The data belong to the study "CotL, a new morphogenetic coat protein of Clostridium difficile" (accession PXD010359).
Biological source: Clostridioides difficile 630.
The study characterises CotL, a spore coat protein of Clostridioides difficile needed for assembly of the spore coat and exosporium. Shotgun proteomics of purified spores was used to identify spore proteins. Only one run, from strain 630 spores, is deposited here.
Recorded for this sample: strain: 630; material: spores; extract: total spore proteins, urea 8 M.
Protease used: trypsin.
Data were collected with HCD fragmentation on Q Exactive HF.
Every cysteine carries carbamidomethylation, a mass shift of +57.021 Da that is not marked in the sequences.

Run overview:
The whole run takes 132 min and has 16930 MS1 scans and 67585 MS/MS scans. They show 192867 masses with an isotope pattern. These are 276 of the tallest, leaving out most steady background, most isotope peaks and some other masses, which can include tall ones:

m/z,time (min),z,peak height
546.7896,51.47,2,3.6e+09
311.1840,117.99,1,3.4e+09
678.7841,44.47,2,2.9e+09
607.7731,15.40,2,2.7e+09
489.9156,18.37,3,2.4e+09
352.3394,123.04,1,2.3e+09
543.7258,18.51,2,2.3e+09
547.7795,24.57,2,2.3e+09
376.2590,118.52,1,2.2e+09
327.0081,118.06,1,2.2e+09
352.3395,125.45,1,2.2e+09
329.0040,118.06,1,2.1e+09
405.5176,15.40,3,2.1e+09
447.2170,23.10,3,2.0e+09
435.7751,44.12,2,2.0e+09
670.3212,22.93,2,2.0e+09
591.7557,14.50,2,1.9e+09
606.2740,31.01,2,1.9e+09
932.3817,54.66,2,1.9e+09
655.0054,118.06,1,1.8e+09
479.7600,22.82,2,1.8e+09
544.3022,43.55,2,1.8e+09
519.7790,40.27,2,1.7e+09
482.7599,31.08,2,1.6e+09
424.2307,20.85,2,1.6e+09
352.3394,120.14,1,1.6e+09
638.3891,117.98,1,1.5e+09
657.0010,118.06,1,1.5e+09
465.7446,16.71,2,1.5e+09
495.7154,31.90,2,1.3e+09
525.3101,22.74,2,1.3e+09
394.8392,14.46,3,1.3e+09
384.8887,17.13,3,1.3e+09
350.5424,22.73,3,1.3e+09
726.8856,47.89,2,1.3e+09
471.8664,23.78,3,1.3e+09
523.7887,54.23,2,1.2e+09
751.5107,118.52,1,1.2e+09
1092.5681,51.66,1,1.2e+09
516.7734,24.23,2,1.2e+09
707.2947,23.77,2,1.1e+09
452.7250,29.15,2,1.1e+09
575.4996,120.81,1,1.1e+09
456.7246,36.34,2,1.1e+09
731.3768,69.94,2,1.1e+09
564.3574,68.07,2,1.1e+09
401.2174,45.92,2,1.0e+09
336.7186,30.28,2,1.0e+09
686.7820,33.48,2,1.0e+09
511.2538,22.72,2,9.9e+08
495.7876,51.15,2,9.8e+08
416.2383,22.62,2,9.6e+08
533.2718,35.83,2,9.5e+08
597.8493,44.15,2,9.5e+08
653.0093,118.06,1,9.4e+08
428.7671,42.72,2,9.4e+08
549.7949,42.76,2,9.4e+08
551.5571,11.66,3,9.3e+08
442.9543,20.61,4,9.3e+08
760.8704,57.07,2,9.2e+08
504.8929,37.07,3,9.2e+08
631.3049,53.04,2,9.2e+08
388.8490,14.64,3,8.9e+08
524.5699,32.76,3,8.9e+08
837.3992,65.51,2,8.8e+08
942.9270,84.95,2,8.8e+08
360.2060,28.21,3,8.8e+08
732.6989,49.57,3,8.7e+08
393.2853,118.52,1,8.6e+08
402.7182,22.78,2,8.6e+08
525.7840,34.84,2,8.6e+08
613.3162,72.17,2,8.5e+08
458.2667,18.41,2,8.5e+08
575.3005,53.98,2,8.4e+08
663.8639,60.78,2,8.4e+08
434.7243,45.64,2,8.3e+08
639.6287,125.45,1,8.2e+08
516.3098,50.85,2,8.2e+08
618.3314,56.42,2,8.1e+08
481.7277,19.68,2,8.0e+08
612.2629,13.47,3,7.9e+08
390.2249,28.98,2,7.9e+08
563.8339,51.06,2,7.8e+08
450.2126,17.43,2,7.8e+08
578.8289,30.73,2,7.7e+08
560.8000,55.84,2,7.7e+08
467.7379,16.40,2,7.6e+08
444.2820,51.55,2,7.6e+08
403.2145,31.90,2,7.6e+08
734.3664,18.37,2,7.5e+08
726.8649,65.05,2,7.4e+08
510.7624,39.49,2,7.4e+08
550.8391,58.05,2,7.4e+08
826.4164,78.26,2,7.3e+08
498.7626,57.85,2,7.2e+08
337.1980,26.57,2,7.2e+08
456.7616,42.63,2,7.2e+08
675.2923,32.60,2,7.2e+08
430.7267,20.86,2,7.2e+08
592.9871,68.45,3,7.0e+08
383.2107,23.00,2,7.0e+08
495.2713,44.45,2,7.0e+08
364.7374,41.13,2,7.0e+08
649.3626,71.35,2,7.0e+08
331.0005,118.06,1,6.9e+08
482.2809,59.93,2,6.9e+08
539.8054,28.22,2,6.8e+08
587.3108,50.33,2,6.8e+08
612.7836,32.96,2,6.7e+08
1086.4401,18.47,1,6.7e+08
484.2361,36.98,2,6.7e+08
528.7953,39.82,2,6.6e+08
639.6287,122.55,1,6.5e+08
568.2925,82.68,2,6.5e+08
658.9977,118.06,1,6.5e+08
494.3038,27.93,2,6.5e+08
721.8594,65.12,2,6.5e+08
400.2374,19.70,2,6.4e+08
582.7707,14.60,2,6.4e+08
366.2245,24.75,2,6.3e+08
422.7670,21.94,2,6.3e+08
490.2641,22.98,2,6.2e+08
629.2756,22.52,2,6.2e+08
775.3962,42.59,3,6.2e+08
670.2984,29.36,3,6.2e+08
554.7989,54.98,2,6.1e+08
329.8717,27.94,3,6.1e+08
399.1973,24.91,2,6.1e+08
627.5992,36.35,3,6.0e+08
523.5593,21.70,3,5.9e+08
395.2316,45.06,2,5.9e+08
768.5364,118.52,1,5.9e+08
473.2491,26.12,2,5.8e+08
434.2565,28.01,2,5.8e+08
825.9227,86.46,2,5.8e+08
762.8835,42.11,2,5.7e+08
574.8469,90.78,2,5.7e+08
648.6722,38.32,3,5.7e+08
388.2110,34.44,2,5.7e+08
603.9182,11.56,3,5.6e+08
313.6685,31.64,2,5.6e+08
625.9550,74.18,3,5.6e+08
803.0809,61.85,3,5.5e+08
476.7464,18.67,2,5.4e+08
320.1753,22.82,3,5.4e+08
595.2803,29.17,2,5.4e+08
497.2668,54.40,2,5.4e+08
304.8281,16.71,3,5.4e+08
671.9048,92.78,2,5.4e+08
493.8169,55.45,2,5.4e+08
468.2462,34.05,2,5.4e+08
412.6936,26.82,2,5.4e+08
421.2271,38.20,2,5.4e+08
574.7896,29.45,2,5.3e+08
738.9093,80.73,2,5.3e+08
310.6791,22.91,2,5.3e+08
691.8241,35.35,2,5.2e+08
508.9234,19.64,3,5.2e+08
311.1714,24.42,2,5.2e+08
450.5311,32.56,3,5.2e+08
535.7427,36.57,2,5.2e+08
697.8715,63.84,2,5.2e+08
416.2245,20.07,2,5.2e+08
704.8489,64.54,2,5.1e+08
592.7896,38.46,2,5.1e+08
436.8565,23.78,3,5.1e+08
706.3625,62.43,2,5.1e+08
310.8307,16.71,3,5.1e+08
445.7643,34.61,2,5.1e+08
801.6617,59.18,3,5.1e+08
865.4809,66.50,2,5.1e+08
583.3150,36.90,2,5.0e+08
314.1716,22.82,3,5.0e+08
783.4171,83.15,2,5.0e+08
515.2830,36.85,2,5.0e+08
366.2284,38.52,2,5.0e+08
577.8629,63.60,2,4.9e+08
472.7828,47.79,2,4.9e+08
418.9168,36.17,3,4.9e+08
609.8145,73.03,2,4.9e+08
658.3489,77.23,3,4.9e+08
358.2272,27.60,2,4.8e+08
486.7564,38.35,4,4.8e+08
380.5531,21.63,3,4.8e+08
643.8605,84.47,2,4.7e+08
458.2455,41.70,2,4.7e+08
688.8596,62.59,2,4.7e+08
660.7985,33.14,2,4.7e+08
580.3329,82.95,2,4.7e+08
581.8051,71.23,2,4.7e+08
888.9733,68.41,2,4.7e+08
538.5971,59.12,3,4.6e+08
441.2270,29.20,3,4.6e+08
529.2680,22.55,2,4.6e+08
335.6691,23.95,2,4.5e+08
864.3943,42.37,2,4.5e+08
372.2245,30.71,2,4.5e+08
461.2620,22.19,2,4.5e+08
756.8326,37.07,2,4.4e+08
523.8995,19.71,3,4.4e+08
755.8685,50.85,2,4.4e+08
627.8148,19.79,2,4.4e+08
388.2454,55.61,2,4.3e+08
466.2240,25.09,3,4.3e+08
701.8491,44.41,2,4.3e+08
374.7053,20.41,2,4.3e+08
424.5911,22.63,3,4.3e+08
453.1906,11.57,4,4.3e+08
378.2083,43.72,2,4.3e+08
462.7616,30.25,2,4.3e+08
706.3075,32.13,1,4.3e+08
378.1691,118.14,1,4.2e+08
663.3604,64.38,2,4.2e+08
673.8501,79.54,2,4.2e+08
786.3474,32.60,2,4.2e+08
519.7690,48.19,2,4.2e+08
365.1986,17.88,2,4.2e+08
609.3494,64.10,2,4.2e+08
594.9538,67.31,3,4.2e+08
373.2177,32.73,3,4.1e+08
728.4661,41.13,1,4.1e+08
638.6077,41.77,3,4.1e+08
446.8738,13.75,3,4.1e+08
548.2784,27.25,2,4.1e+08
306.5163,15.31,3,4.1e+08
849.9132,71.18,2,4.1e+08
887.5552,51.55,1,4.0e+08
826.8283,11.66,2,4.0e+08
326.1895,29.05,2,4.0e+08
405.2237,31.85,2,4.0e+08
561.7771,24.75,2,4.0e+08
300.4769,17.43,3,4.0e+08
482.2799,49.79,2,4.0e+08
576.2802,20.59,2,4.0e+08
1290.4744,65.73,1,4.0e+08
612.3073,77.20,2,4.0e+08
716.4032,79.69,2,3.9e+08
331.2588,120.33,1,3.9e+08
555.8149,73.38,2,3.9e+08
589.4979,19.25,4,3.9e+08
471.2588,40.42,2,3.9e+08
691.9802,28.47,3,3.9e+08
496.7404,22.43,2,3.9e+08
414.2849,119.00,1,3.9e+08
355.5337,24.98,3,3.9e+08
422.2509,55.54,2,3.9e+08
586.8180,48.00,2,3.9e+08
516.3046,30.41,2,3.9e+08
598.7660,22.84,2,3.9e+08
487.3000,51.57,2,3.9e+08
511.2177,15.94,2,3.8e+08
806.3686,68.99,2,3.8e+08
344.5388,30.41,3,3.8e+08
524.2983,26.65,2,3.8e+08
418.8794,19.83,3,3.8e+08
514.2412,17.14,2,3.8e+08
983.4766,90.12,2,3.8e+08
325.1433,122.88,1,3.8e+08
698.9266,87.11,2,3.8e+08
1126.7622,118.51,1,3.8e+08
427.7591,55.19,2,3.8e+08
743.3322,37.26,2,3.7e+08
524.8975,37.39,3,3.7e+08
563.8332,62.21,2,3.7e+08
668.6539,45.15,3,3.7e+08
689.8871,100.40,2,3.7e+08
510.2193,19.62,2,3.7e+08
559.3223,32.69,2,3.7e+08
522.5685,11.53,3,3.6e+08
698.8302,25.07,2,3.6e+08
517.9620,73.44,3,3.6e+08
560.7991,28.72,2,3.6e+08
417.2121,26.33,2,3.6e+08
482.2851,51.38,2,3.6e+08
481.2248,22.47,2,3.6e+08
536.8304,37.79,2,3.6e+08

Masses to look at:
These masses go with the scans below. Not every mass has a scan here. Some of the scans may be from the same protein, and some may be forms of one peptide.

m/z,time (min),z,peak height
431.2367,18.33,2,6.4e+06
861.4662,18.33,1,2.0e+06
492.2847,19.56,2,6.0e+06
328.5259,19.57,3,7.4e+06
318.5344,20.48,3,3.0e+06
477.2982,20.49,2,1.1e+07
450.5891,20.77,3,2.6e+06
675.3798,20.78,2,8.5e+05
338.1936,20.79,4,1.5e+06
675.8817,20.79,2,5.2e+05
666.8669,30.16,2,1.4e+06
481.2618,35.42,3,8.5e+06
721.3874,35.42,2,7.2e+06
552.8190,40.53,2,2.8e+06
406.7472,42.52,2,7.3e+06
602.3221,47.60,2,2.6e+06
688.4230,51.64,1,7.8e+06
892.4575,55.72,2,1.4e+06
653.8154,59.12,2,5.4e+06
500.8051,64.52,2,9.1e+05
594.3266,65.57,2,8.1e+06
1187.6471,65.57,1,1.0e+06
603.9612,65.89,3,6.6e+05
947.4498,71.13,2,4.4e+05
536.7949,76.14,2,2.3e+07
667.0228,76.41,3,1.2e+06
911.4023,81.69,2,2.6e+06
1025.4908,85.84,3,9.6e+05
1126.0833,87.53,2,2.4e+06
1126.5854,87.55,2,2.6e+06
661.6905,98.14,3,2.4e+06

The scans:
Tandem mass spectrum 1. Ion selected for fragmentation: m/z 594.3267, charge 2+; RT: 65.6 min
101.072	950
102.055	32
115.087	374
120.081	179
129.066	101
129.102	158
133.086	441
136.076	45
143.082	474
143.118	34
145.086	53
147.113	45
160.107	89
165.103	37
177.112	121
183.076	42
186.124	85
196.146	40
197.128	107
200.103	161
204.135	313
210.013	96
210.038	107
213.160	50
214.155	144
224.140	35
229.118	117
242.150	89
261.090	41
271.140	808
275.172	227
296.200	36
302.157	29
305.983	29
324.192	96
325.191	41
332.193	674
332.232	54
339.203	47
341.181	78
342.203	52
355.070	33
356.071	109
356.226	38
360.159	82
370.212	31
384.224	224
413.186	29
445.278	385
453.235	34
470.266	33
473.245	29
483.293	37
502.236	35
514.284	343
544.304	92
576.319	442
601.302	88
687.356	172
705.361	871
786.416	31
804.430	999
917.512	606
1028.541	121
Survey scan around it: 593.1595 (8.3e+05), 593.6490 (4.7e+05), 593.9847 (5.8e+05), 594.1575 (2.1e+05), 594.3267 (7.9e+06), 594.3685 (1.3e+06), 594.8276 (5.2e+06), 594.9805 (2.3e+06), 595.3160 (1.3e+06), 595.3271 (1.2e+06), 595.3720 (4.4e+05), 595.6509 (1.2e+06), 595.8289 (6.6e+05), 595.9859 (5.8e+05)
First choice: AAQLVEMLGAGK - almost certain
Interpreted peaks: 101.07 is imm. Q, 102.06 is imm. E, 115.09 is a2, 129.07 is internal GA, 129.10 is y1-H2O, 143.08 is b2, 147.11 is y1, 186.12 is y2-H2O, 200.10 is internal AQ, 204.14 is y2, 213.16 is internal LV, 214.16 is internal QL-CO, 229.12 is internal VE, 242.15 is internal QL, 261.09 is internal EM, 271.14 is b3, 275.17 is y3, 324.19 is internal LVE-H2O, 332.19 is y4, 342.20 is internal LVE, 360.16 is internal VEM, 384.22 is b4, 445.28 is y5, 473.25 is internal LVEM, 483.29 is b5, 514.28 is y10-H2O++, 576.32 is y6, 687.36 is y7-H2O, 705.36 is y7, 786.42 is y8-H2O, 804.43 is y8, 917.51 is y9, 1028.54 is y10-NH3

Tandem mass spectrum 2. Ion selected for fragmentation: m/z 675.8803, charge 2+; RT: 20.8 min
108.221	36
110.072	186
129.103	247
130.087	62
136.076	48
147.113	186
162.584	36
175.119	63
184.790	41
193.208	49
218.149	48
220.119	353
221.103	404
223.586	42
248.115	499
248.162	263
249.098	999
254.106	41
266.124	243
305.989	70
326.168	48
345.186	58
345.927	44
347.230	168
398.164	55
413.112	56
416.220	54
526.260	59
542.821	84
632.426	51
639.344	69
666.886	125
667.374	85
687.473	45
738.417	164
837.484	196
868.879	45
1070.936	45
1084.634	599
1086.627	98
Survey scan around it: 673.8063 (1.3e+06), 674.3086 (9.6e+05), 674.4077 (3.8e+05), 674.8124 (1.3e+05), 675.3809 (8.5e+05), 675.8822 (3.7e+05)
First choice: QHPNADKLVVTK via the M+1 peak - highly likely
Interpreted peaks: 110.07 is imm. H, 129.10 is y1-H2O, 130.09 is y1-NH3, 147.11 is y1, 248.12 is b2-H2O, 248.16 is y2, 249.10 is b2-NH3, 266.12 is b2, 347.23 is y3, 398.16 is internal PNAD, 526.26 is internal PNADK, 542.82 is y10++, 639.34 is internal PNADKL, 687.47 is y6, 1084.63 is y10

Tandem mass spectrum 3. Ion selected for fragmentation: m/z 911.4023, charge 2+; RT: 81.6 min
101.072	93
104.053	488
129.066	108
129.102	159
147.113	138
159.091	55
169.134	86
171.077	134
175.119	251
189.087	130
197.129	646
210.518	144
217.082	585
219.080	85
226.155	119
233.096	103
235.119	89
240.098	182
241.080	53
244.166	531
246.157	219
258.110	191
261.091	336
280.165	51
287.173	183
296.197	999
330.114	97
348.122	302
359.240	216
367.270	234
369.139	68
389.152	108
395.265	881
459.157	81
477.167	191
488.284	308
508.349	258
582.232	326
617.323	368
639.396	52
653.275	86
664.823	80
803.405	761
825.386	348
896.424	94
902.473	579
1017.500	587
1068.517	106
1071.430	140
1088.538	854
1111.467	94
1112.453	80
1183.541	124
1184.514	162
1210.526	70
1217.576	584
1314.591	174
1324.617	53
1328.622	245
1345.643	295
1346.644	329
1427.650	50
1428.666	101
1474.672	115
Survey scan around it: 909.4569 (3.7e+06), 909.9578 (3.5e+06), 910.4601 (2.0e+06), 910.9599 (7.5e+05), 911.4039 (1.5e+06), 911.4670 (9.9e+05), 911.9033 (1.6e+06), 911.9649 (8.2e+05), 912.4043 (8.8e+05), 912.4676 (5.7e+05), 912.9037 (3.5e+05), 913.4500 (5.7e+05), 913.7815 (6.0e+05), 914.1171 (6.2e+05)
First choice: TDMEQEADVWEEIAR - almost certain
Interpreted peaks: 101.07 is imm. Q, 104.05 is imm. M, 159.09 is imm. W, 175.12 is y1, 189.09 is a2, 217.08 is b2, 233.10 is internal ME-CO, 240.10 is internal EQ-H2O, 246.16 is y2, 258.11 is internal EQ, 261.09 is internal ME, 330.11 is b3-H2O, 348.12 is b3, 359.24 is y3, 389.15 is internal MEQ, 459.16 is b4-H2O, 477.17 is b4, 488.28 is y4, 617.32 is y5, 803.41 is y6, 902.47 is y7, 1017.50 is y8, 1088.54 is y9, 1217.58 is y10, 1328.62 is y11-NH3, 1345.64 is y11, 1346.64 is y11 13C, 1474.67 is y12

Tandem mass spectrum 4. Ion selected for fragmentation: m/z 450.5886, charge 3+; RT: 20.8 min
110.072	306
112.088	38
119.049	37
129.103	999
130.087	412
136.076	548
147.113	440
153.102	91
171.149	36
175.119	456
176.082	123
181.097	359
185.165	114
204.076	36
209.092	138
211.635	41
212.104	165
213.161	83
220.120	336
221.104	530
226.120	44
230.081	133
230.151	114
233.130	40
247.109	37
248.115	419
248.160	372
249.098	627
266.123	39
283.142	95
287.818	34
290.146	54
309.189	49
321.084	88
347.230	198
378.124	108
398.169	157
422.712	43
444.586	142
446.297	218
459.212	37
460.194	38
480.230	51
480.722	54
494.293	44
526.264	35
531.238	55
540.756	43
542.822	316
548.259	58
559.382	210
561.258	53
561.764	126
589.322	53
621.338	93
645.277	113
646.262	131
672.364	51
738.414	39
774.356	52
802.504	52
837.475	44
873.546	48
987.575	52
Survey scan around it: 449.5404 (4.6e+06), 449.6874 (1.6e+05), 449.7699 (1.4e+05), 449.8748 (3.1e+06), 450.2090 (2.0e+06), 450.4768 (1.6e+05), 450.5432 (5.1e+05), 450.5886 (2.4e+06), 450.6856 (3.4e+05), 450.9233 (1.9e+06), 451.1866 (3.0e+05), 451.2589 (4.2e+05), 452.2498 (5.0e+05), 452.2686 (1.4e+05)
First choice: QHPNADKLVVTK - almost certain
Interpreted peaks: 110.07 is imm. H, 129.10 is y1-H2O, 130.09 is y1-NH3, 147.11 is y1, 185.17 is internal LV-CO, 212.10 is internal PN, 213.16 is internal LV, 230.15 is y2-H2O, 248.12 is b2-H2O, 248.16 is y2, 249.10 is b2-NH3, 266.12 is b2, 283.14 is internal PNA, 347.23 is y3, 398.17 is internal PNAD, 444.59 is prec-H2O+++, 446.30 is y4, 459.21 is b4-H2O, 460.19 is b4-NH3, 494.29 is y9++, 526.26 is internal PNADK, 531.24 is b5-NH3, 542.82 is y10++, 548.26 is b5, 559.38 is y5, 645.28 is b6-H2O, 646.26 is b6-NH3, 774.36 is b7-NH3, 802.50 is y7, 873.55 is y8, 987.58 is y9

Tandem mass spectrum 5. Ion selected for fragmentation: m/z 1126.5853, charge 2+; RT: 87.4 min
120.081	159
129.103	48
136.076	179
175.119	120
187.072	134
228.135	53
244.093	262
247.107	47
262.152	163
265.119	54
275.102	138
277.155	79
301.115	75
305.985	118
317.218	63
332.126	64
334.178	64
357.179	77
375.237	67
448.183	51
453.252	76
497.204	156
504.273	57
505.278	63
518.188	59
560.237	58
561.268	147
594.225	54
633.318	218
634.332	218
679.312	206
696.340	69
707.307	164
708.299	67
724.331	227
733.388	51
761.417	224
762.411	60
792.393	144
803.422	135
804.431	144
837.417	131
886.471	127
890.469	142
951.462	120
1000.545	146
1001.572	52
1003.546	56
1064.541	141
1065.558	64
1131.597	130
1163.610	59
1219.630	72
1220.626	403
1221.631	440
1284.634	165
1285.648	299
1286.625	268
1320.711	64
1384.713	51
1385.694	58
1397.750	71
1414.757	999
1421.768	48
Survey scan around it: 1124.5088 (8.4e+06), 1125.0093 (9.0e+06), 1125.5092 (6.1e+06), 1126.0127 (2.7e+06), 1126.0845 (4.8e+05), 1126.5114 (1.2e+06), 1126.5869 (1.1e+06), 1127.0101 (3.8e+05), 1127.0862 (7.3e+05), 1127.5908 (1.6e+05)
First choice: IYGFENIPSVQLEGNTTAGIK via the M+1 peak - highly likely
Interpreted peaks: 120.08 is imm. F, 129.10 is y1-H2O, 136.08 is imm. Y, 277.16 is b2, 301.12 is internal EGN, 317.22 is y3, 334.18 is b3, 357.18 is internal ENI, 448.18 is internal GFEN, 497.20 is internal YGFE, 696.34 is a6, 707.31 is b6-NH3, 724.33 is b6, 761.42 is y8, 837.42 is b7, 890.47 is y9, 1003.55 is y10, 1131.60 is y11, 1414.76 is y14

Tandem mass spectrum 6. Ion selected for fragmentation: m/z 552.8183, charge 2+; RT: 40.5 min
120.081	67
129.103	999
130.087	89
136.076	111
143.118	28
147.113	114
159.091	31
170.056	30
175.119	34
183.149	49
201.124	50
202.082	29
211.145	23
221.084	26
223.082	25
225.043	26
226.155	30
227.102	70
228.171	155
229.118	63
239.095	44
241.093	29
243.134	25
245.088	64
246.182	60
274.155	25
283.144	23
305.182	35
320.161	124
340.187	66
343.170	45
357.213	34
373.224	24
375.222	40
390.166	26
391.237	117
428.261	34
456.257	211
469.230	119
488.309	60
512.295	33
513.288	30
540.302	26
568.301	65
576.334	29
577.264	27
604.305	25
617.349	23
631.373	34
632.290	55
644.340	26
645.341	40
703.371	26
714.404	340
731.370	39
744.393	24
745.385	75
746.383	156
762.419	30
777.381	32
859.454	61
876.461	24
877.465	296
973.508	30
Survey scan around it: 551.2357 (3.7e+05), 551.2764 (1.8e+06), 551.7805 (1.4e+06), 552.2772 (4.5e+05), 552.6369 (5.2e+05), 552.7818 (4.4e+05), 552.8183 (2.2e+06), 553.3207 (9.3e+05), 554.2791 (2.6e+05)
First choice: VKYPEIEVK - almost certain
Interpreted peaks: 129.10 is y1-H2O, 130.09 is y1-NH3, 136.08 is imm. Y, 147.11 is y1, 211.15 is b2-NH3, 228.17 is b2, 246.18 is y2, 340.19 is internal PEI, 357.21 is y3-H2O, 373.22 is b3-H2O, 375.22 is y3, 390.17 is internal YPE, 391.24 is b3, 469.23 is internal PEIE, 488.31 is y4, 568.30 is internal PEIEV, 617.35 is y5, 714.40 is y6, 859.45 is b7, 877.47 is y7

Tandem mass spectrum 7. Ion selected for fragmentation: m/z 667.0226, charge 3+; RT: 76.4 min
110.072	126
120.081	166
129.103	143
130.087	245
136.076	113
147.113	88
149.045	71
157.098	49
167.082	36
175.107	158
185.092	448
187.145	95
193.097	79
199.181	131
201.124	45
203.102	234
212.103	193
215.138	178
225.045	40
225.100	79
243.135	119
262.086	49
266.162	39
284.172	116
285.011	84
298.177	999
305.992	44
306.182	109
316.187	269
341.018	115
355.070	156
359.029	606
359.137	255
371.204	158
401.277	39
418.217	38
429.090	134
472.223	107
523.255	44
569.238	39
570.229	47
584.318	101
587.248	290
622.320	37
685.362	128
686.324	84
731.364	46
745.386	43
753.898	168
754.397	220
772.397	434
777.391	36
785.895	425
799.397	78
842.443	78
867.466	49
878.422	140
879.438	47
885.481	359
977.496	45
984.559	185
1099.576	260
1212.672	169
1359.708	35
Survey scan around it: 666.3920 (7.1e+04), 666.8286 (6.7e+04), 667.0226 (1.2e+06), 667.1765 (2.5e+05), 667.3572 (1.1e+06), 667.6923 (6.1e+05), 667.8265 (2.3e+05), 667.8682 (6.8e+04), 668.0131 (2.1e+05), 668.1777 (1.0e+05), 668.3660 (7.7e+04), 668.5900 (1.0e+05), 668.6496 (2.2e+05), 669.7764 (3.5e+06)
First choice: TTLIPNM[+15.9949]LDVLSTNVSHK - almost certain
Interpreted peaks: 110.07 is imm. H, 129.10 is y1-H2O, 130.09 is y1-NH3, 147.11 is y1, 175.11 is a2, 185.09 is b2-H2O, 187.15 is internal TL-CO, 201.12 is internal LS, 203.10 is b2, 212.10 is internal PN, 215.14 is internal TL, 225.10 is internal SH, 262.09 is internal NM[+15.9949], 266.16 is y2-H2O, 284.17 is y2, 298.18 is b3-H2O, 316.19 is b3, 359.14 is internal PNM[+15.9949], 371.20 is y3, 472.22 is internal IPNM[+15.9949], 584.32 is y5, 587.25 is internal PNM[+15.9949]LD, 685.36 is y6, 686.32 is internal PNM[+15.9949]LDV, 753.90 is y14-CH4SO++, 754.40 is y14-CH4SO++ 13C, 772.40 is y7, 777.39 is y14-NH3++, 785.90 is y14++, 842.44 is y15++, 867.47 is y8-H2O, 885.48 is y8, 984.56 is y9, 1099.58 is y10, 1212.67 is y11, 1359.71 is y12

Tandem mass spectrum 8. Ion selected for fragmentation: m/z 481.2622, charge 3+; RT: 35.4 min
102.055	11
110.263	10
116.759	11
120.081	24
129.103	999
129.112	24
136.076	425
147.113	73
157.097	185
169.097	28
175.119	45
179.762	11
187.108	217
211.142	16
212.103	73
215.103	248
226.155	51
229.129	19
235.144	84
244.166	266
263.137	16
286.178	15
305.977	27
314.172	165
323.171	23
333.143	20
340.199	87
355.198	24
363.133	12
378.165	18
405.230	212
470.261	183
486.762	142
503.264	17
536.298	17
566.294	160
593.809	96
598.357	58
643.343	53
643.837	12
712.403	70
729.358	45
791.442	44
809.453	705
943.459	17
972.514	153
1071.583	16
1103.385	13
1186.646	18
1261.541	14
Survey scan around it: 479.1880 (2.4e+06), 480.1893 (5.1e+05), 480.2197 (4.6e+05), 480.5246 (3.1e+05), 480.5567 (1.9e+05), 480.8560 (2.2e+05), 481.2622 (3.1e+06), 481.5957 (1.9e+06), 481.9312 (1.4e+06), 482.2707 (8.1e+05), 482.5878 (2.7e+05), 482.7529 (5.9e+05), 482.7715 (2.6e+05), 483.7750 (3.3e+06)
First choice: GVVDVYPNKPEPK - almost certain
Interpreted peaks: 102.06 is imm. E, 129.10 is a2, 136.08 is imm. Y, 147.11 is y1, 157.10 is b2, 187.11 is y3++, 212.10 is internal PN, 215.10 is internal VD, 226.16 is y2-H2O, 244.17 is y2, 314.17 is internal VVD, 340.20 is internal PNK, 355.20 is y3-H2O, 378.17 is internal DVY, 405.23 is y7++, 470.26 is b5, 486.76 is b9++, 503.26 is internal YPNK, 536.30 is y9++, 566.29 is internal PNKPE, 593.81 is y10++, 598.36 is y5, 643.34 is y11++, 712.40 is y6, 791.44 is y7-H2O, 809.45 is y7, 972.51 is b9, 1071.58 is y9

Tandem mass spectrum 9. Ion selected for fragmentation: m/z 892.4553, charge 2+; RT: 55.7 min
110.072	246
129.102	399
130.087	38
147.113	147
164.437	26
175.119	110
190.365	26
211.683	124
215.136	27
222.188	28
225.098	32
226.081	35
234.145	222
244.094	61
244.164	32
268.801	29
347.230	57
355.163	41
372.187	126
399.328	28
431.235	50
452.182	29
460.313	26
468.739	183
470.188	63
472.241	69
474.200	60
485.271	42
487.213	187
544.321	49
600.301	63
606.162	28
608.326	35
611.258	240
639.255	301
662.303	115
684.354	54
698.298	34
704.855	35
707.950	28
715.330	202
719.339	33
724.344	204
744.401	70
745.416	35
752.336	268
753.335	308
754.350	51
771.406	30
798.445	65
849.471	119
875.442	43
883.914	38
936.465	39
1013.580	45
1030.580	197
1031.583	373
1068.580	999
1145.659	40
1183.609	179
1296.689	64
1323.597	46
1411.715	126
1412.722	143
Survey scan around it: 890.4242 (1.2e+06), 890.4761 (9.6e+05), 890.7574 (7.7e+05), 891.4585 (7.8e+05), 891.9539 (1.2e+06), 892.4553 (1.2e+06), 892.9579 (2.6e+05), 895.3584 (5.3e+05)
First choice: NEKDLDPNLAEIAANR via the M+1 peak - almost certain
Interpreted peaks: 175.12 is y1, 226.08 is b2-H2O, 244.09 is b2, 355.16 is b3-NH3, 372.19 is b3, 431.24 is y4, 470.19 is b4-NH3, 472.24 is internal KDLD, 487.21 is b4, 544.32 is y5, 600.30 is b5, 698.30 is b6-NH3, 715.33 is b6, 744.40 is y7, 1068.58 is y10, 1183.61 is y11, 1296.69 is y12, 1411.72 is y13, 1412.72 is y13 13C

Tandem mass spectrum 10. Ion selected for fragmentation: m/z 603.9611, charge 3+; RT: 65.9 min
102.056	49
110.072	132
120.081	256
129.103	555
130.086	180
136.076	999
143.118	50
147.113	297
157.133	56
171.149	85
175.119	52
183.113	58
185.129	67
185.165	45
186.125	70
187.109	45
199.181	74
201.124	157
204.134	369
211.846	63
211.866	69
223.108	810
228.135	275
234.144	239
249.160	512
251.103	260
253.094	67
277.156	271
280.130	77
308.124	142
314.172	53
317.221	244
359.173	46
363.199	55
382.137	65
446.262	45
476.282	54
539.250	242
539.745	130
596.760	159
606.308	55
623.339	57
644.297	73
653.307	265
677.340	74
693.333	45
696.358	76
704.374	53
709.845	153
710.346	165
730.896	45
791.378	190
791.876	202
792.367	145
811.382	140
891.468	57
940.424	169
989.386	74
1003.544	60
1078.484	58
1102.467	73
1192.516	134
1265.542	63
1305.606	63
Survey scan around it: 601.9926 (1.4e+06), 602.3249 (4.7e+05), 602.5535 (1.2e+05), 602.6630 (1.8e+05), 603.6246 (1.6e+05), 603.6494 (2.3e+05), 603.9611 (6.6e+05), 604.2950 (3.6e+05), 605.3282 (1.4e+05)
First choice: GGIYILDHEDSYELGK via the M+1 peak - almost certain
Interpreted peaks: 102.06 is imm. E, 110.07 is imm. H, 129.10 is y1-H2O, 130.09 is y1-NH3, 136.08 is imm. Y, 147.11 is y1, 186.13 is y2-H2O, 187.11 is y2-NH3, 204.13 is y2, 223.11 is internal SY-CO, 228.14 is b3, 249.16 is internal IY-CO, 251.10 is internal SY, 253.09 is internal DH, 277.16 is internal IY, 317.22 is y3, 382.14 is internal DHE, 446.26 is y4, 539.25 is y9++, 596.76 is y10++, 644.30 is y11-H2O++, 653.31 is y11++, 696.36 is y6, 709.85 is y12++, 710.35 is y12++ 13C, 791.38 is y13++, 791.88 is y13++ 13C, 811.38 is y7, 940.42 is y8, 1192.52 is y10, 1305.61 is y11

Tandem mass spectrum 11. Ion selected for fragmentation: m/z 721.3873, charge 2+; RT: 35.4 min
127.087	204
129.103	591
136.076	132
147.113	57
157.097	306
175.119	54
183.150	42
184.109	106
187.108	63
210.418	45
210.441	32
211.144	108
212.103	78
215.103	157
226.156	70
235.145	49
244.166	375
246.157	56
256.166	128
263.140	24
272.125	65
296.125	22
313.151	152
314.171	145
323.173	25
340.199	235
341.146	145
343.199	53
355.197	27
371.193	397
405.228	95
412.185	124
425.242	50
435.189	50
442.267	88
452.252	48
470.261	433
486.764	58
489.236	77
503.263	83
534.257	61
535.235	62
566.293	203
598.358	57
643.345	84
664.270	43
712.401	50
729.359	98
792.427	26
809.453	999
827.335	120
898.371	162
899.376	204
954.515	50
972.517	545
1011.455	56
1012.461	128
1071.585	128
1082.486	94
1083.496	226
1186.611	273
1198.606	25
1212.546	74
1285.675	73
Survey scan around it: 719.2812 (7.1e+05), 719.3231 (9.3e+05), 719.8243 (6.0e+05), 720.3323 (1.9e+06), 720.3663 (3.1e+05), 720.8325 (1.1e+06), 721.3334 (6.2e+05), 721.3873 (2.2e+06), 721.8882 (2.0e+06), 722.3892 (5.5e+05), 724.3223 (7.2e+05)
Same neutral mass as scan 8, in a different charge state and at about the same time. Recurring here: scan 8's y1, y2, y5, y6, y7, y7++, y9 and y11++.
First choice: GVVDVYPNKPEPK - almost certain
Interpreted peaks: 129.10 is a2, 136.08 is imm. Y, 147.11 is y1, 157.10 is b2, 184.11 is internal PN-CO, 187.11 is internal VD-CO, 212.10 is internal PN, 215.10 is internal VD, 226.16 is y2-H2O, 235.15 is internal VY-CO, 244.17 is y2, 256.17 is b3, 263.14 is internal VY, 314.17 is internal VVD, 340.20 is internal PNK, 343.20 is a4, 355.20 is y3-H2O, 371.19 is b4, 405.23 is y7++, 442.27 is a5, 452.25 is b5-H2O, 470.26 is b5, 486.76 is b9++, 503.26 is internal YPNK, 566.29 is internal PNKPE, 598.36 is y5, 643.35 is y11++, 712.40 is y6, 792.43 is y7-NH3, 809.45 is y7, 972.52 is b9, 1071.59 is y9, 1186.61 is y10, 1198.61 is b11, 1285.68 is y11

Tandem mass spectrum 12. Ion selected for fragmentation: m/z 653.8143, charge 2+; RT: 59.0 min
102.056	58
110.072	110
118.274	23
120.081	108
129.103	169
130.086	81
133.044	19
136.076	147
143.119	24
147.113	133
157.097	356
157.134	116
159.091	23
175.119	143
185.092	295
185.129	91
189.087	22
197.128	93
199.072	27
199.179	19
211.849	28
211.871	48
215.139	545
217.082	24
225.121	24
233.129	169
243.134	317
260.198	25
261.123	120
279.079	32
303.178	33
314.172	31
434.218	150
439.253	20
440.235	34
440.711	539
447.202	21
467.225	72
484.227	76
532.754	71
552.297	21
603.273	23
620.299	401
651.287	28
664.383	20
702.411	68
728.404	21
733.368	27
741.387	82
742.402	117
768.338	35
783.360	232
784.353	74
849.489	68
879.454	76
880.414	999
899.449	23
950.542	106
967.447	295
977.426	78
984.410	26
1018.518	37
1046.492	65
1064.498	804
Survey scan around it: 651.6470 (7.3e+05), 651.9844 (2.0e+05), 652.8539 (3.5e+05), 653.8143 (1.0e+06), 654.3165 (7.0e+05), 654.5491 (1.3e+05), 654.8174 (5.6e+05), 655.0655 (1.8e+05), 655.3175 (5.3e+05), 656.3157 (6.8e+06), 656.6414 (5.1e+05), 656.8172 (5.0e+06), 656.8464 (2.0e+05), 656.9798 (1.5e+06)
First choice: IEPSPYWMQR - almost certain
Interpreted peaks: 102.06 is imm. E, 136.08 is imm. Y, 157.10 is internal PS-CO, 159.09 is imm. W, 175.12 is y1, 185.09 is internal PS, 215.14 is a2, 225.12 is b2-H2O, 233.13 is internal PY-CO, 243.13 is b2, 261.12 is internal PY, 303.18 is y2, 434.22 is y3, 440.71 is y6++, 447.20 is internal PYW, 484.23 is y7++, 532.75 is y8++, 603.27 is y4-NH3, 620.30 is y4, 783.36 is y5, 880.41 is y6, 967.45 is y7, 1046.49 is y8-H2O, 1064.50 is y8

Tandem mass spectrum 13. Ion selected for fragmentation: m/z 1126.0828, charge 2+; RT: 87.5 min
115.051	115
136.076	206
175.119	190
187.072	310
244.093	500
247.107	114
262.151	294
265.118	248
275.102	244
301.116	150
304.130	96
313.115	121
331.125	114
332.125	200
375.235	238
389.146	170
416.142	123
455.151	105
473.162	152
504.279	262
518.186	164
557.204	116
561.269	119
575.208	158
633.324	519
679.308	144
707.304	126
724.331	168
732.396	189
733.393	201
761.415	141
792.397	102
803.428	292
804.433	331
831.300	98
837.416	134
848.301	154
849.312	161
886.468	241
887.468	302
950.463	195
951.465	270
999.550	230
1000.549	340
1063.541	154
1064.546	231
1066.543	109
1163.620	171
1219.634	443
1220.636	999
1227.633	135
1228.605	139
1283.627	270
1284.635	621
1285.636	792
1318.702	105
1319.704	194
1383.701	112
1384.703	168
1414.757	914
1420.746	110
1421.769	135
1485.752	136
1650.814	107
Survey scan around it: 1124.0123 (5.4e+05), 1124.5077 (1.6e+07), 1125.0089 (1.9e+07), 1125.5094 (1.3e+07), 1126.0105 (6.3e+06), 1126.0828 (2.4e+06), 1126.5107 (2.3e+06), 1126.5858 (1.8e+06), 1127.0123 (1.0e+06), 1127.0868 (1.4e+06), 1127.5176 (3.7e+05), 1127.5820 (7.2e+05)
First choice: IYGFENIPSVQLEGNTTAGIK - about even
Interpreted peaks: 136.08 is imm. Y, 707.30 is b6-NH3, 724.33 is b6, 761.42 is y8, 837.42 is b7, 1414.76 is y14
Further peaks fit a co-eluting peptide: EYGGEGGDTVGYIM[+15.9949]AVEELSR (2+, m/z 1124.51): 175.12 is y1, 262.15 is y2, 375.24 is y3, 504.28 is y4, 633.32 is y5, 803.43 is y7, 950.46 is y8, 1063.54 is y9, 1283.63 is y11

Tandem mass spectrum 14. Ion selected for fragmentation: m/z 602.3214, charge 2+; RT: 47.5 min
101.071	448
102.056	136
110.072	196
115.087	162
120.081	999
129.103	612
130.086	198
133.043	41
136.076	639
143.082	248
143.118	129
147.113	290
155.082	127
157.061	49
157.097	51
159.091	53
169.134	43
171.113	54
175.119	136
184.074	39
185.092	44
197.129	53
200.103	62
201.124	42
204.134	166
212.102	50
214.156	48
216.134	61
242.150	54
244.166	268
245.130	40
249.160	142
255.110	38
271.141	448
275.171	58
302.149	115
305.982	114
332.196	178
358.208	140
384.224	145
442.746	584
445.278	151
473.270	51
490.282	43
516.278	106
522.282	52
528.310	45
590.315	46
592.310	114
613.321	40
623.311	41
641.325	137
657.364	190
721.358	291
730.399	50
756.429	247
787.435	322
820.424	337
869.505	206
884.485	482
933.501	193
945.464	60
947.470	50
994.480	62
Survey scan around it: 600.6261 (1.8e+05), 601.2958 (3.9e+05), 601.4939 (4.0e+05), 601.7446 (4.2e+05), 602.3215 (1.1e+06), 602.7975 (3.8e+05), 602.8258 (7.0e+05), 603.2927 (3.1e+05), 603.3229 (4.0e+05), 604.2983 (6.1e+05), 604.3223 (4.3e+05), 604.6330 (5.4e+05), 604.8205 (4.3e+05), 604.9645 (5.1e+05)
Against scan 1, the neutral mass is about 15.99 Da heavier. Recurring here: that scan's b2, b3, b4, y1, y2, y3, y4 and y5. Moved by the same mass: that scan's y6 to 592.31, y7 to 721.36, y8 to 820.42, y9 to 933.50.
First choice: AAQLVEM[+15.9949]LGAGK - almost certain
Interpreted peaks: 101.07 is imm. Q, 102.06 is imm. E, 115.09 is a2, 129.10 is y1-H2O, 130.09 is y1-NH3, 143.08 is b2, 147.11 is y1, 204.13 is y2, 242.15 is internal LGA, 271.14 is b3, 275.17 is y3, 332.20 is y4, 384.22 is b4, 445.28 is y5, 522.28 is y10-H2O++, 592.31 is y6, 721.36 is y7, 756.43 is y8-CH4SO, 820.42 is y8, 869.51 is y9-CH4SO, 933.50 is y9

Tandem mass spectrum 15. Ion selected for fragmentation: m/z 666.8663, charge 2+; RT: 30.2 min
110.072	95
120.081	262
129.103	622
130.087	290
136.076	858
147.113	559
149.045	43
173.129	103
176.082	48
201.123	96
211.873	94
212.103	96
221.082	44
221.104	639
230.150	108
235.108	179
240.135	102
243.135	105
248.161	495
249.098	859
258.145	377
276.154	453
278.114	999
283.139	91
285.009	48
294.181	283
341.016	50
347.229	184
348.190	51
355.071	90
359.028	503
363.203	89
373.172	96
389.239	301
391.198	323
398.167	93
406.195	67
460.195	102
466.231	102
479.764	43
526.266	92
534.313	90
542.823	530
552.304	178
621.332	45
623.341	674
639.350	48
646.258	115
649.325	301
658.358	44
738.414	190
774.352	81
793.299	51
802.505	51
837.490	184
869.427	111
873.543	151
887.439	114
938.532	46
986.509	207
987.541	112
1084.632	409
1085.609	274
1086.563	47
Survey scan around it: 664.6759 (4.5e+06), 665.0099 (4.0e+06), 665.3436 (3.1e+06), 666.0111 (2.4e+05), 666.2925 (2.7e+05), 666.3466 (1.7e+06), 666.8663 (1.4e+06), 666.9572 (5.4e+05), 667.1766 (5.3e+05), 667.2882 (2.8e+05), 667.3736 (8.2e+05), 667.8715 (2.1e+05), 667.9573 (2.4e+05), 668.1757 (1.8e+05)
Relative to scan 4, the neutral mass is about 17.03 Da lighter. The peaks in common include that scan's y1, y2, y3, y7, y8 and y10++. Shifted by that mass: scan 4's b2 to 249.10.
First choice: [-17.0265]-QHPNADKLVVTK - almost certain
Interpreted peaks: 110.07 is imm. H, 129.10 is y1-H2O, 130.09 is y1-NH3, 147.11 is y1, 221.10 is a2, 230.15 is y2-H2O, 248.16 is y2, 249.10 is b2, 283.14 is internal PNA, 347.23 is y3, 398.17 is internal PNAD, 460.20 is b4, 526.27 is internal PNADK, 534.31 is y10-NH3++, 542.82 is y10++, 639.35 is internal PNADKL, 646.26 is b6, 658.36 is prec-NH3++, 774.35 is b7, 802.51 is y7, 869.43 is b8-H2O, 873.54 is y8, 887.44 is b8, 986.51 is b9, 1084.63 is y10

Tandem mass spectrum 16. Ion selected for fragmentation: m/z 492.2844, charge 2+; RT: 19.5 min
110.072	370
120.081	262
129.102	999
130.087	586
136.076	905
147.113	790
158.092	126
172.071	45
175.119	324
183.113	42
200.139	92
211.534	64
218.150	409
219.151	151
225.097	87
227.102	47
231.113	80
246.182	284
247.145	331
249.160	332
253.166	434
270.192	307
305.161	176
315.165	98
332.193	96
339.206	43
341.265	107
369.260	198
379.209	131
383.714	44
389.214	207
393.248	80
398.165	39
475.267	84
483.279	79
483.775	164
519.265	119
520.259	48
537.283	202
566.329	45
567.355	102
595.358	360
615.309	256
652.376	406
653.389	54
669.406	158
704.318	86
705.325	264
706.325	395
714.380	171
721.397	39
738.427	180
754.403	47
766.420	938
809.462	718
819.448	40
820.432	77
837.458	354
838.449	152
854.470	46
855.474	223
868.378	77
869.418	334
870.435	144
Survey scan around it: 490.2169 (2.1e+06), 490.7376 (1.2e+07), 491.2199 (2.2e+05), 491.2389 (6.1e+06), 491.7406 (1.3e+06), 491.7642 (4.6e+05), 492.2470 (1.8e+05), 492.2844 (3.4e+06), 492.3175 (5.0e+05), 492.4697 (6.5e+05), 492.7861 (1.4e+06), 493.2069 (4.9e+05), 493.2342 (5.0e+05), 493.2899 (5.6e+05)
First choice: IRVPEGNAK - almost certain
Interpreted peaks: 129.10 is y1-H2O, 130.09 is y1-NH3, 147.11 is y1, 172.07 is internal GN, 200.14 is y2-H2O, 218.15 is y2, 227.10 is internal PE, 253.17 is b2-NH3, 270.19 is b2, 315.17 is y3-NH3, 332.19 is y3, 341.27 is a3, 369.26 is b3, 383.71 is b7++, 389.21 is y4, 398.17 is internal PEGN, 483.28 is prec-H2O++, 483.78 is prec-NH3++, 595.36 is b5, 615.31 is y6, 652.38 is b6, 714.38 is y7, 738.43 is a7, 766.42 is b7, 809.46 is a8, 819.45 is b8-H2O, 820.43 is b8-NH3, 837.46 is b8

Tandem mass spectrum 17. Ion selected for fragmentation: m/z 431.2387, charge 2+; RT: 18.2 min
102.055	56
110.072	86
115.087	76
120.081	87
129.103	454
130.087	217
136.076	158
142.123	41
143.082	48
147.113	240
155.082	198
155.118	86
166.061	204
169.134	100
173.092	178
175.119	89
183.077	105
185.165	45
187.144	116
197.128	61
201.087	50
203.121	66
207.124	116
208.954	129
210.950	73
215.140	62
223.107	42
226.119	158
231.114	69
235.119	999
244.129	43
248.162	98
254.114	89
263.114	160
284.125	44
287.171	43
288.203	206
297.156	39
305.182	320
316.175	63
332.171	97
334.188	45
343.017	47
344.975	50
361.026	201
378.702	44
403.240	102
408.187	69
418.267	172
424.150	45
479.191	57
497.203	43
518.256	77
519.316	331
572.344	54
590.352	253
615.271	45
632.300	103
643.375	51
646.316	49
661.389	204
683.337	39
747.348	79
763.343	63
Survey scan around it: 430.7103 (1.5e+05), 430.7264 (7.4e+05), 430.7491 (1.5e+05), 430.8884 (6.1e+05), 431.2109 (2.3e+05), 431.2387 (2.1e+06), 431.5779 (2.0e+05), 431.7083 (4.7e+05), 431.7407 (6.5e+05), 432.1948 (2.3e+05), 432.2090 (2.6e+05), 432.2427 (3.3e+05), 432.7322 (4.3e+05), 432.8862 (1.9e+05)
First choice: EAAATIGTK - almost certain
Interpreted peaks: 102.06 is a1, 129.10 is y1-H2O, 130.09 is y1-NH3, 147.11 is y1, 173.09 is a2, 183.08 is b2-H2O, 201.09 is b2, 244.13 is a3, 248.16 is y2, 254.11 is b3-H2O, 287.17 is y3-H2O, 305.18 is y3, 418.27 is y4, 519.32 is y5, 572.34 is y6-H2O, 590.35 is y6, 643.38 is y7-H2O, 661.39 is y7

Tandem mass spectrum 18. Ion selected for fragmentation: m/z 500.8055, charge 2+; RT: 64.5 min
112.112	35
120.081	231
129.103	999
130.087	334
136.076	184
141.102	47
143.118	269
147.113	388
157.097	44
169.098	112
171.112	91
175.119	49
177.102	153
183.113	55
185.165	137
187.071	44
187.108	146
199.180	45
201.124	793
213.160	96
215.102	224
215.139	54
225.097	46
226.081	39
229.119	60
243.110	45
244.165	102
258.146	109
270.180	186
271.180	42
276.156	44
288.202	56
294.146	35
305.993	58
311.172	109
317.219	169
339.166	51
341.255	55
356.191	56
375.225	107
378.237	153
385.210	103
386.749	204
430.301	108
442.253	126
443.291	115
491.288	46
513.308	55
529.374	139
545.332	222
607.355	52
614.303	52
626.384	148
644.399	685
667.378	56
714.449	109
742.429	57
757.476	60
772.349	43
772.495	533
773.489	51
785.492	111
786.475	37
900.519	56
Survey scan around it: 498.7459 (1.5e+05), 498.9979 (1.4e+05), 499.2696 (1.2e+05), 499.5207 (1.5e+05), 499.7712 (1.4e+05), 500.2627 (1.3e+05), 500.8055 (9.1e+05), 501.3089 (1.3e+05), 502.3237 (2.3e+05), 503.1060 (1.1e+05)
First choice: DIKDVLGLK - almost certain
Interpreted peaks: 129.10 is y1-H2O, 130.09 is y1-NH3, 143.12 is internal LG-CO, 147.11 is y1, 171.11 is internal LG, 185.17 is internal VL-CO, 187.11 is internal DV-CO, 201.12 is a2, 213.16 is internal VL, 215.10 is internal DV, 229.12 is b2, 270.18 is internal VLG, 317.22 is y3, 378.24 is y7-NH3++, 385.21 is internal DVLG, 386.75 is y7++, 430.30 is y4, 443.29 is y8++, 529.37 is y5, 626.38 is y6-H2O, 644.40 is y6, 772.50 is y7

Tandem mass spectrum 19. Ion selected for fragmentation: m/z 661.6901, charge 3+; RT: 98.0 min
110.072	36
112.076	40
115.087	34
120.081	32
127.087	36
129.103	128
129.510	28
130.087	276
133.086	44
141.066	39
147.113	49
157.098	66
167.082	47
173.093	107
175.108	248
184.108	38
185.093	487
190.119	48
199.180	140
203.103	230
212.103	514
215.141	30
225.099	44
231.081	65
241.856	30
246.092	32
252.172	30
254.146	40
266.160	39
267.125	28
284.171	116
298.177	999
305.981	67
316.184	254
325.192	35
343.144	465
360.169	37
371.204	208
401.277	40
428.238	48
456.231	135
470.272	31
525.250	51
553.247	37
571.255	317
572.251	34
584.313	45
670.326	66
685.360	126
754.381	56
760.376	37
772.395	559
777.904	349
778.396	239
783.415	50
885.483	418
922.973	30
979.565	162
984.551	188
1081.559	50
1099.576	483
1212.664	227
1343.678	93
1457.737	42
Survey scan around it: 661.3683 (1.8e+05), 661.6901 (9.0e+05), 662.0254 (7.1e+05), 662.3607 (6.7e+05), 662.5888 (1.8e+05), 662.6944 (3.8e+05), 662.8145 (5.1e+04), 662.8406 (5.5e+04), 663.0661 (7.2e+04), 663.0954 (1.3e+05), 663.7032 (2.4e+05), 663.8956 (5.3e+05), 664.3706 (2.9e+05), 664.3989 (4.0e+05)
Against scan 7, the neutral mass is about 16.00 Da lighter. Recurring here: that scan's y3, y5, y6, y7, y8, y9, y10 and y11. Moved by the same mass, divided by the ion's charge: that scan's y14++ to 777.90.
First choice: TTLIPNMLDVLSTNVSHK - almost certain
Interpreted peaks: 110.07 is imm. H, 129.10 is y1-H2O, 130.09 is y1-NH3, 147.11 is y1, 175.11 is a2, 184.11 is internal PN-CO, 185.09 is b2-H2O, 203.10 is b2, 212.10 is internal PN, 215.14 is internal TL, 225.10 is internal SH, 246.09 is internal NM, 266.16 is y2-H2O, 284.17 is y2, 298.18 is b3-H2O, 316.18 is b3, 343.14 is internal PNM, 371.20 is y3, 456.23 is internal IPNM, 470.27 is y4, 571.26 is internal PNMLD, 584.31 is y5, 670.33 is internal PNMLDV, 685.36 is y6, 754.38 is b7-NH3, 772.40 is y7, 777.90 is y14++, 885.48 is y8, 984.55 is y9, 1081.56 is b10-NH3, 1099.58 is y10, 1212.66 is y11, 1343.68 is y12, 1457.74 is y13

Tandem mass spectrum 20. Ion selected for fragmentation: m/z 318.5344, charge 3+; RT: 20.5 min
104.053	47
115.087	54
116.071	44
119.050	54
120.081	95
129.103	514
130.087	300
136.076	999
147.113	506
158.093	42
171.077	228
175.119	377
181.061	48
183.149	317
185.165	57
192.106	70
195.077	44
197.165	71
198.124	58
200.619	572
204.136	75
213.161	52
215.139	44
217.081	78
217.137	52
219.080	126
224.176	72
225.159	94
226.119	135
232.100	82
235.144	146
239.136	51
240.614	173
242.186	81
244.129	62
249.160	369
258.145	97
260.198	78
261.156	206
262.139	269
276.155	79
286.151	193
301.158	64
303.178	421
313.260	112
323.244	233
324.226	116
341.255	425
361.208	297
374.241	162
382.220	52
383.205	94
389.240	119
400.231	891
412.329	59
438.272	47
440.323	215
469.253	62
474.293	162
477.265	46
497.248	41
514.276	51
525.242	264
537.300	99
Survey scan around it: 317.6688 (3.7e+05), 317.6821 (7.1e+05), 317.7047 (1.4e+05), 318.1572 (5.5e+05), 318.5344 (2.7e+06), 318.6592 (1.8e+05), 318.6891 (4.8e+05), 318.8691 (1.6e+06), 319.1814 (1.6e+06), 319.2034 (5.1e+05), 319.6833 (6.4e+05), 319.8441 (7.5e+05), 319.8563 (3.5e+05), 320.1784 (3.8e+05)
First choice: KLVVNPQR - almost certain
Interpreted peaks: 158.09 is y1-NH3, 175.12 is y1, 192.11 is y3-NH3++, 200.62 is y3++, 224.18 is b2-H2O, 225.16 is b2-NH3, 242.19 is b2, 286.15 is y2-NH3, 303.18 is y2, 313.26 is a3, 323.24 is b3-H2O, 324.23 is b3-NH3, 341.26 is b3, 382.22 is y3-H2O, 383.21 is y3-NH3, 400.23 is y3, 412.33 is a4, 440.32 is b4, 497.25 is y4-NH3, 514.28 is y4

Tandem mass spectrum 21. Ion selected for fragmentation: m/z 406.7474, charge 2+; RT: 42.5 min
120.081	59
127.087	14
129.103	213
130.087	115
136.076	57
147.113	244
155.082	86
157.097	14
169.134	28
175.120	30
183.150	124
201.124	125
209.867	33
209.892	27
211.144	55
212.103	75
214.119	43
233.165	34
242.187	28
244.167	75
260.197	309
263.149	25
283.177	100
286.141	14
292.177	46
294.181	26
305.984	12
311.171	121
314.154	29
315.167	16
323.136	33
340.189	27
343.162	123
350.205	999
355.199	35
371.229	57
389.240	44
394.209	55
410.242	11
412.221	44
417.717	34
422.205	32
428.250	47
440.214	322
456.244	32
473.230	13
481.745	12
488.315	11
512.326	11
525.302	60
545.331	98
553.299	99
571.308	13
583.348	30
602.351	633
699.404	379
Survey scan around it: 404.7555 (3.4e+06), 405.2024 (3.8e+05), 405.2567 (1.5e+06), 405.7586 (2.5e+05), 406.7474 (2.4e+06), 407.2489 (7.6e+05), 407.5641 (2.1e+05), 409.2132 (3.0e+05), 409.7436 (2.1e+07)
First choice: LPGGVEIK - almost certain
Interpreted peaks: 127.09 is internal PG-CO, 129.10 is y1-H2O, 130.09 is y1-NH3, 147.11 is y1, 155.08 is internal PG, 157.10 is internal GV, 183.15 is a2, 211.14 is b2, 212.10 is internal PGG, 214.12 is internal GGV, 242.19 is y2-H2O, 260.20 is y2, 286.14 is internal GVE, 311.17 is internal PGGV, 343.16 is internal GGVE, 350.21 is y7++, 371.23 is y3-H2O, 389.24 is y3, 440.21 is internal PGGVE, 525.30 is a6, 545.33 is y5, 553.30 is b6, 602.35 is y6, 699.40 is y7

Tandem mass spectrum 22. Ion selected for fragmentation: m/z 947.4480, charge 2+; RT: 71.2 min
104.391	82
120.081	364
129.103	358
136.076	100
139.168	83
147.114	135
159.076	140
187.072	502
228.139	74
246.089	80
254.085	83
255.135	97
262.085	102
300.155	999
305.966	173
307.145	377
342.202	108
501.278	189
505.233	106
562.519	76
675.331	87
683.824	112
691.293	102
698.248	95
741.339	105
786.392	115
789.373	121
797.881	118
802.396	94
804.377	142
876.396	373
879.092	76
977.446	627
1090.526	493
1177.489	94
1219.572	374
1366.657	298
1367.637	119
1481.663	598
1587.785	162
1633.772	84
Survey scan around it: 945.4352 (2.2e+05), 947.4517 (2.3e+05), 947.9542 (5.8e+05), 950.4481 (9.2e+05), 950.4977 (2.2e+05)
First choice: DALIDFELTSNRPDCK - highly likely
Interpreted peaks: 120.08 is imm. F, 129.10 is y1-H2O, 147.11 is y1, 159.08 is a2, 187.07 is b2, 300.16 is b3, 307.15 is y2, 342.20 is internal LID, 505.23 is internal IDFE, 675.33 is b6, 683.82 is y11++, 741.34 is y12++, 789.37 is y6, 797.88 is y13++, 804.38 is b7, 876.40 is y7, 977.45 is y8, 1090.53 is y9, 1219.57 is b11, 1366.66 is y11, 1481.66 is y12, 1587.79 is b14

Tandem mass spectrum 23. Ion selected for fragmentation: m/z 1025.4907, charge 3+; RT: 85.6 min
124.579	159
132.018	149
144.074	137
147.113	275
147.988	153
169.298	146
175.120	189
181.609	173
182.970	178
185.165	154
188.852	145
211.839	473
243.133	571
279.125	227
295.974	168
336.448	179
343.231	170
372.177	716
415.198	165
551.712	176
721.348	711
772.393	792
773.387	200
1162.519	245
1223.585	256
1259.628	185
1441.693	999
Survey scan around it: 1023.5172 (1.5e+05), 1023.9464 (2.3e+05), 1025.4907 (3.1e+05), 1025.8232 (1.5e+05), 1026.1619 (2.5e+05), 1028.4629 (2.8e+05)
First choice: IEEVSAFECGHIFIPQDSELPKEENR via the M+1 peak - about even
Interpreted peaks: 175.12 is y1, 243.13 is b2, 372.18 is b3, 721.35 is y12++, 772.39 is y6, 1441.69 is y12

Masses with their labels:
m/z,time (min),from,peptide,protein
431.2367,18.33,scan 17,EAAATIGTK,pheT
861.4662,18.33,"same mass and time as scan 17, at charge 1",EAAATIGTK,pheT
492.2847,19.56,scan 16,IRVPEGNAK,pheT
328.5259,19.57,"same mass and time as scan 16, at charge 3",IRVPEGNAK,pheT
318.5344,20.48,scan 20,KLVVNPQR,pheT
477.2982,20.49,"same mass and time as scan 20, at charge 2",KLVVNPQR,pheT
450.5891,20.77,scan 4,QHPNADKLVVTK,pheT
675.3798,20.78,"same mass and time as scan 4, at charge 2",QHPNADKLVVTK,pheT
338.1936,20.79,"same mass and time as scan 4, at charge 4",QHPNADKLVVTK,pheT
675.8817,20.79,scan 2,QHPNADKLVVTK via the M+1 peak,pheT
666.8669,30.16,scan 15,[-17.0265]-QHPNADKLVVTK,pheT
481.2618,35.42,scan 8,GVVDVYPNKPEPK,pheT
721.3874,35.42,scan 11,GVVDVYPNKPEPK,pheT
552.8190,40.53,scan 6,VKYPEIEVK,pheT
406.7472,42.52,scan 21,LPGGVEIK,pheT
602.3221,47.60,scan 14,AAQLVEM[+15.9949]LGAGK,pheT
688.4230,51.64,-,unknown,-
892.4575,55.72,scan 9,NEKDLDPNLAEIAANR via the M+1 peak,pheT
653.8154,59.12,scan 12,IEPSPYWMQR,pheT
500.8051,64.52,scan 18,DIKDVLGLK,pheT
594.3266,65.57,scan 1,AAQLVEMLGAGK,pheT
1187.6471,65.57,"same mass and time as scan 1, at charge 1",AAQLVEMLGAGK,pheT
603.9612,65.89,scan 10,GGIYILDHEDSYELGK via the M+1 peak,pheT
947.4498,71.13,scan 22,DALIDFELTSNRPDCK,pheT
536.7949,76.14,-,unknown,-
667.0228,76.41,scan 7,TTLIPNM[+15.9949]LDVLSTNVSHK,pheT
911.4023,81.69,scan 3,TDMEQEADVWEEIAR,pheT
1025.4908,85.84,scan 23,IEEVSAFECGHIFIPQDSELPKEENR via the M+1 peak (uncertain),"pheT, if the peptide is right"
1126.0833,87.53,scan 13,IYGFENIPSVQLEGNTTAGIK (uncertain),"pheT, if the peptide is right"
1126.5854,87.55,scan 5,IYGFENIPSVQLEGNTTAGIK via the M+1 peak,pheT
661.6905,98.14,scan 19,TTLIPNMLDVLSTNVSHK,pheT

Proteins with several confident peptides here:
- Scans 1, 2, 3, 4, 5, 6, 7, 8, 9, 10, 11, 12, 14, 15, 16, 17, 18, 19, 20, 21 and 22: 16 peptides of Phenylalanine--tRNA ligase beta subunit (pheT, Q189P6). These scans cover residues 55-66, 98-105, 137-177, 185-202, 233-242, 367-394, 398-418, 460-495, 531-539 and 558-575 of its 797 residues. Scans 13 and 23 may belong here too.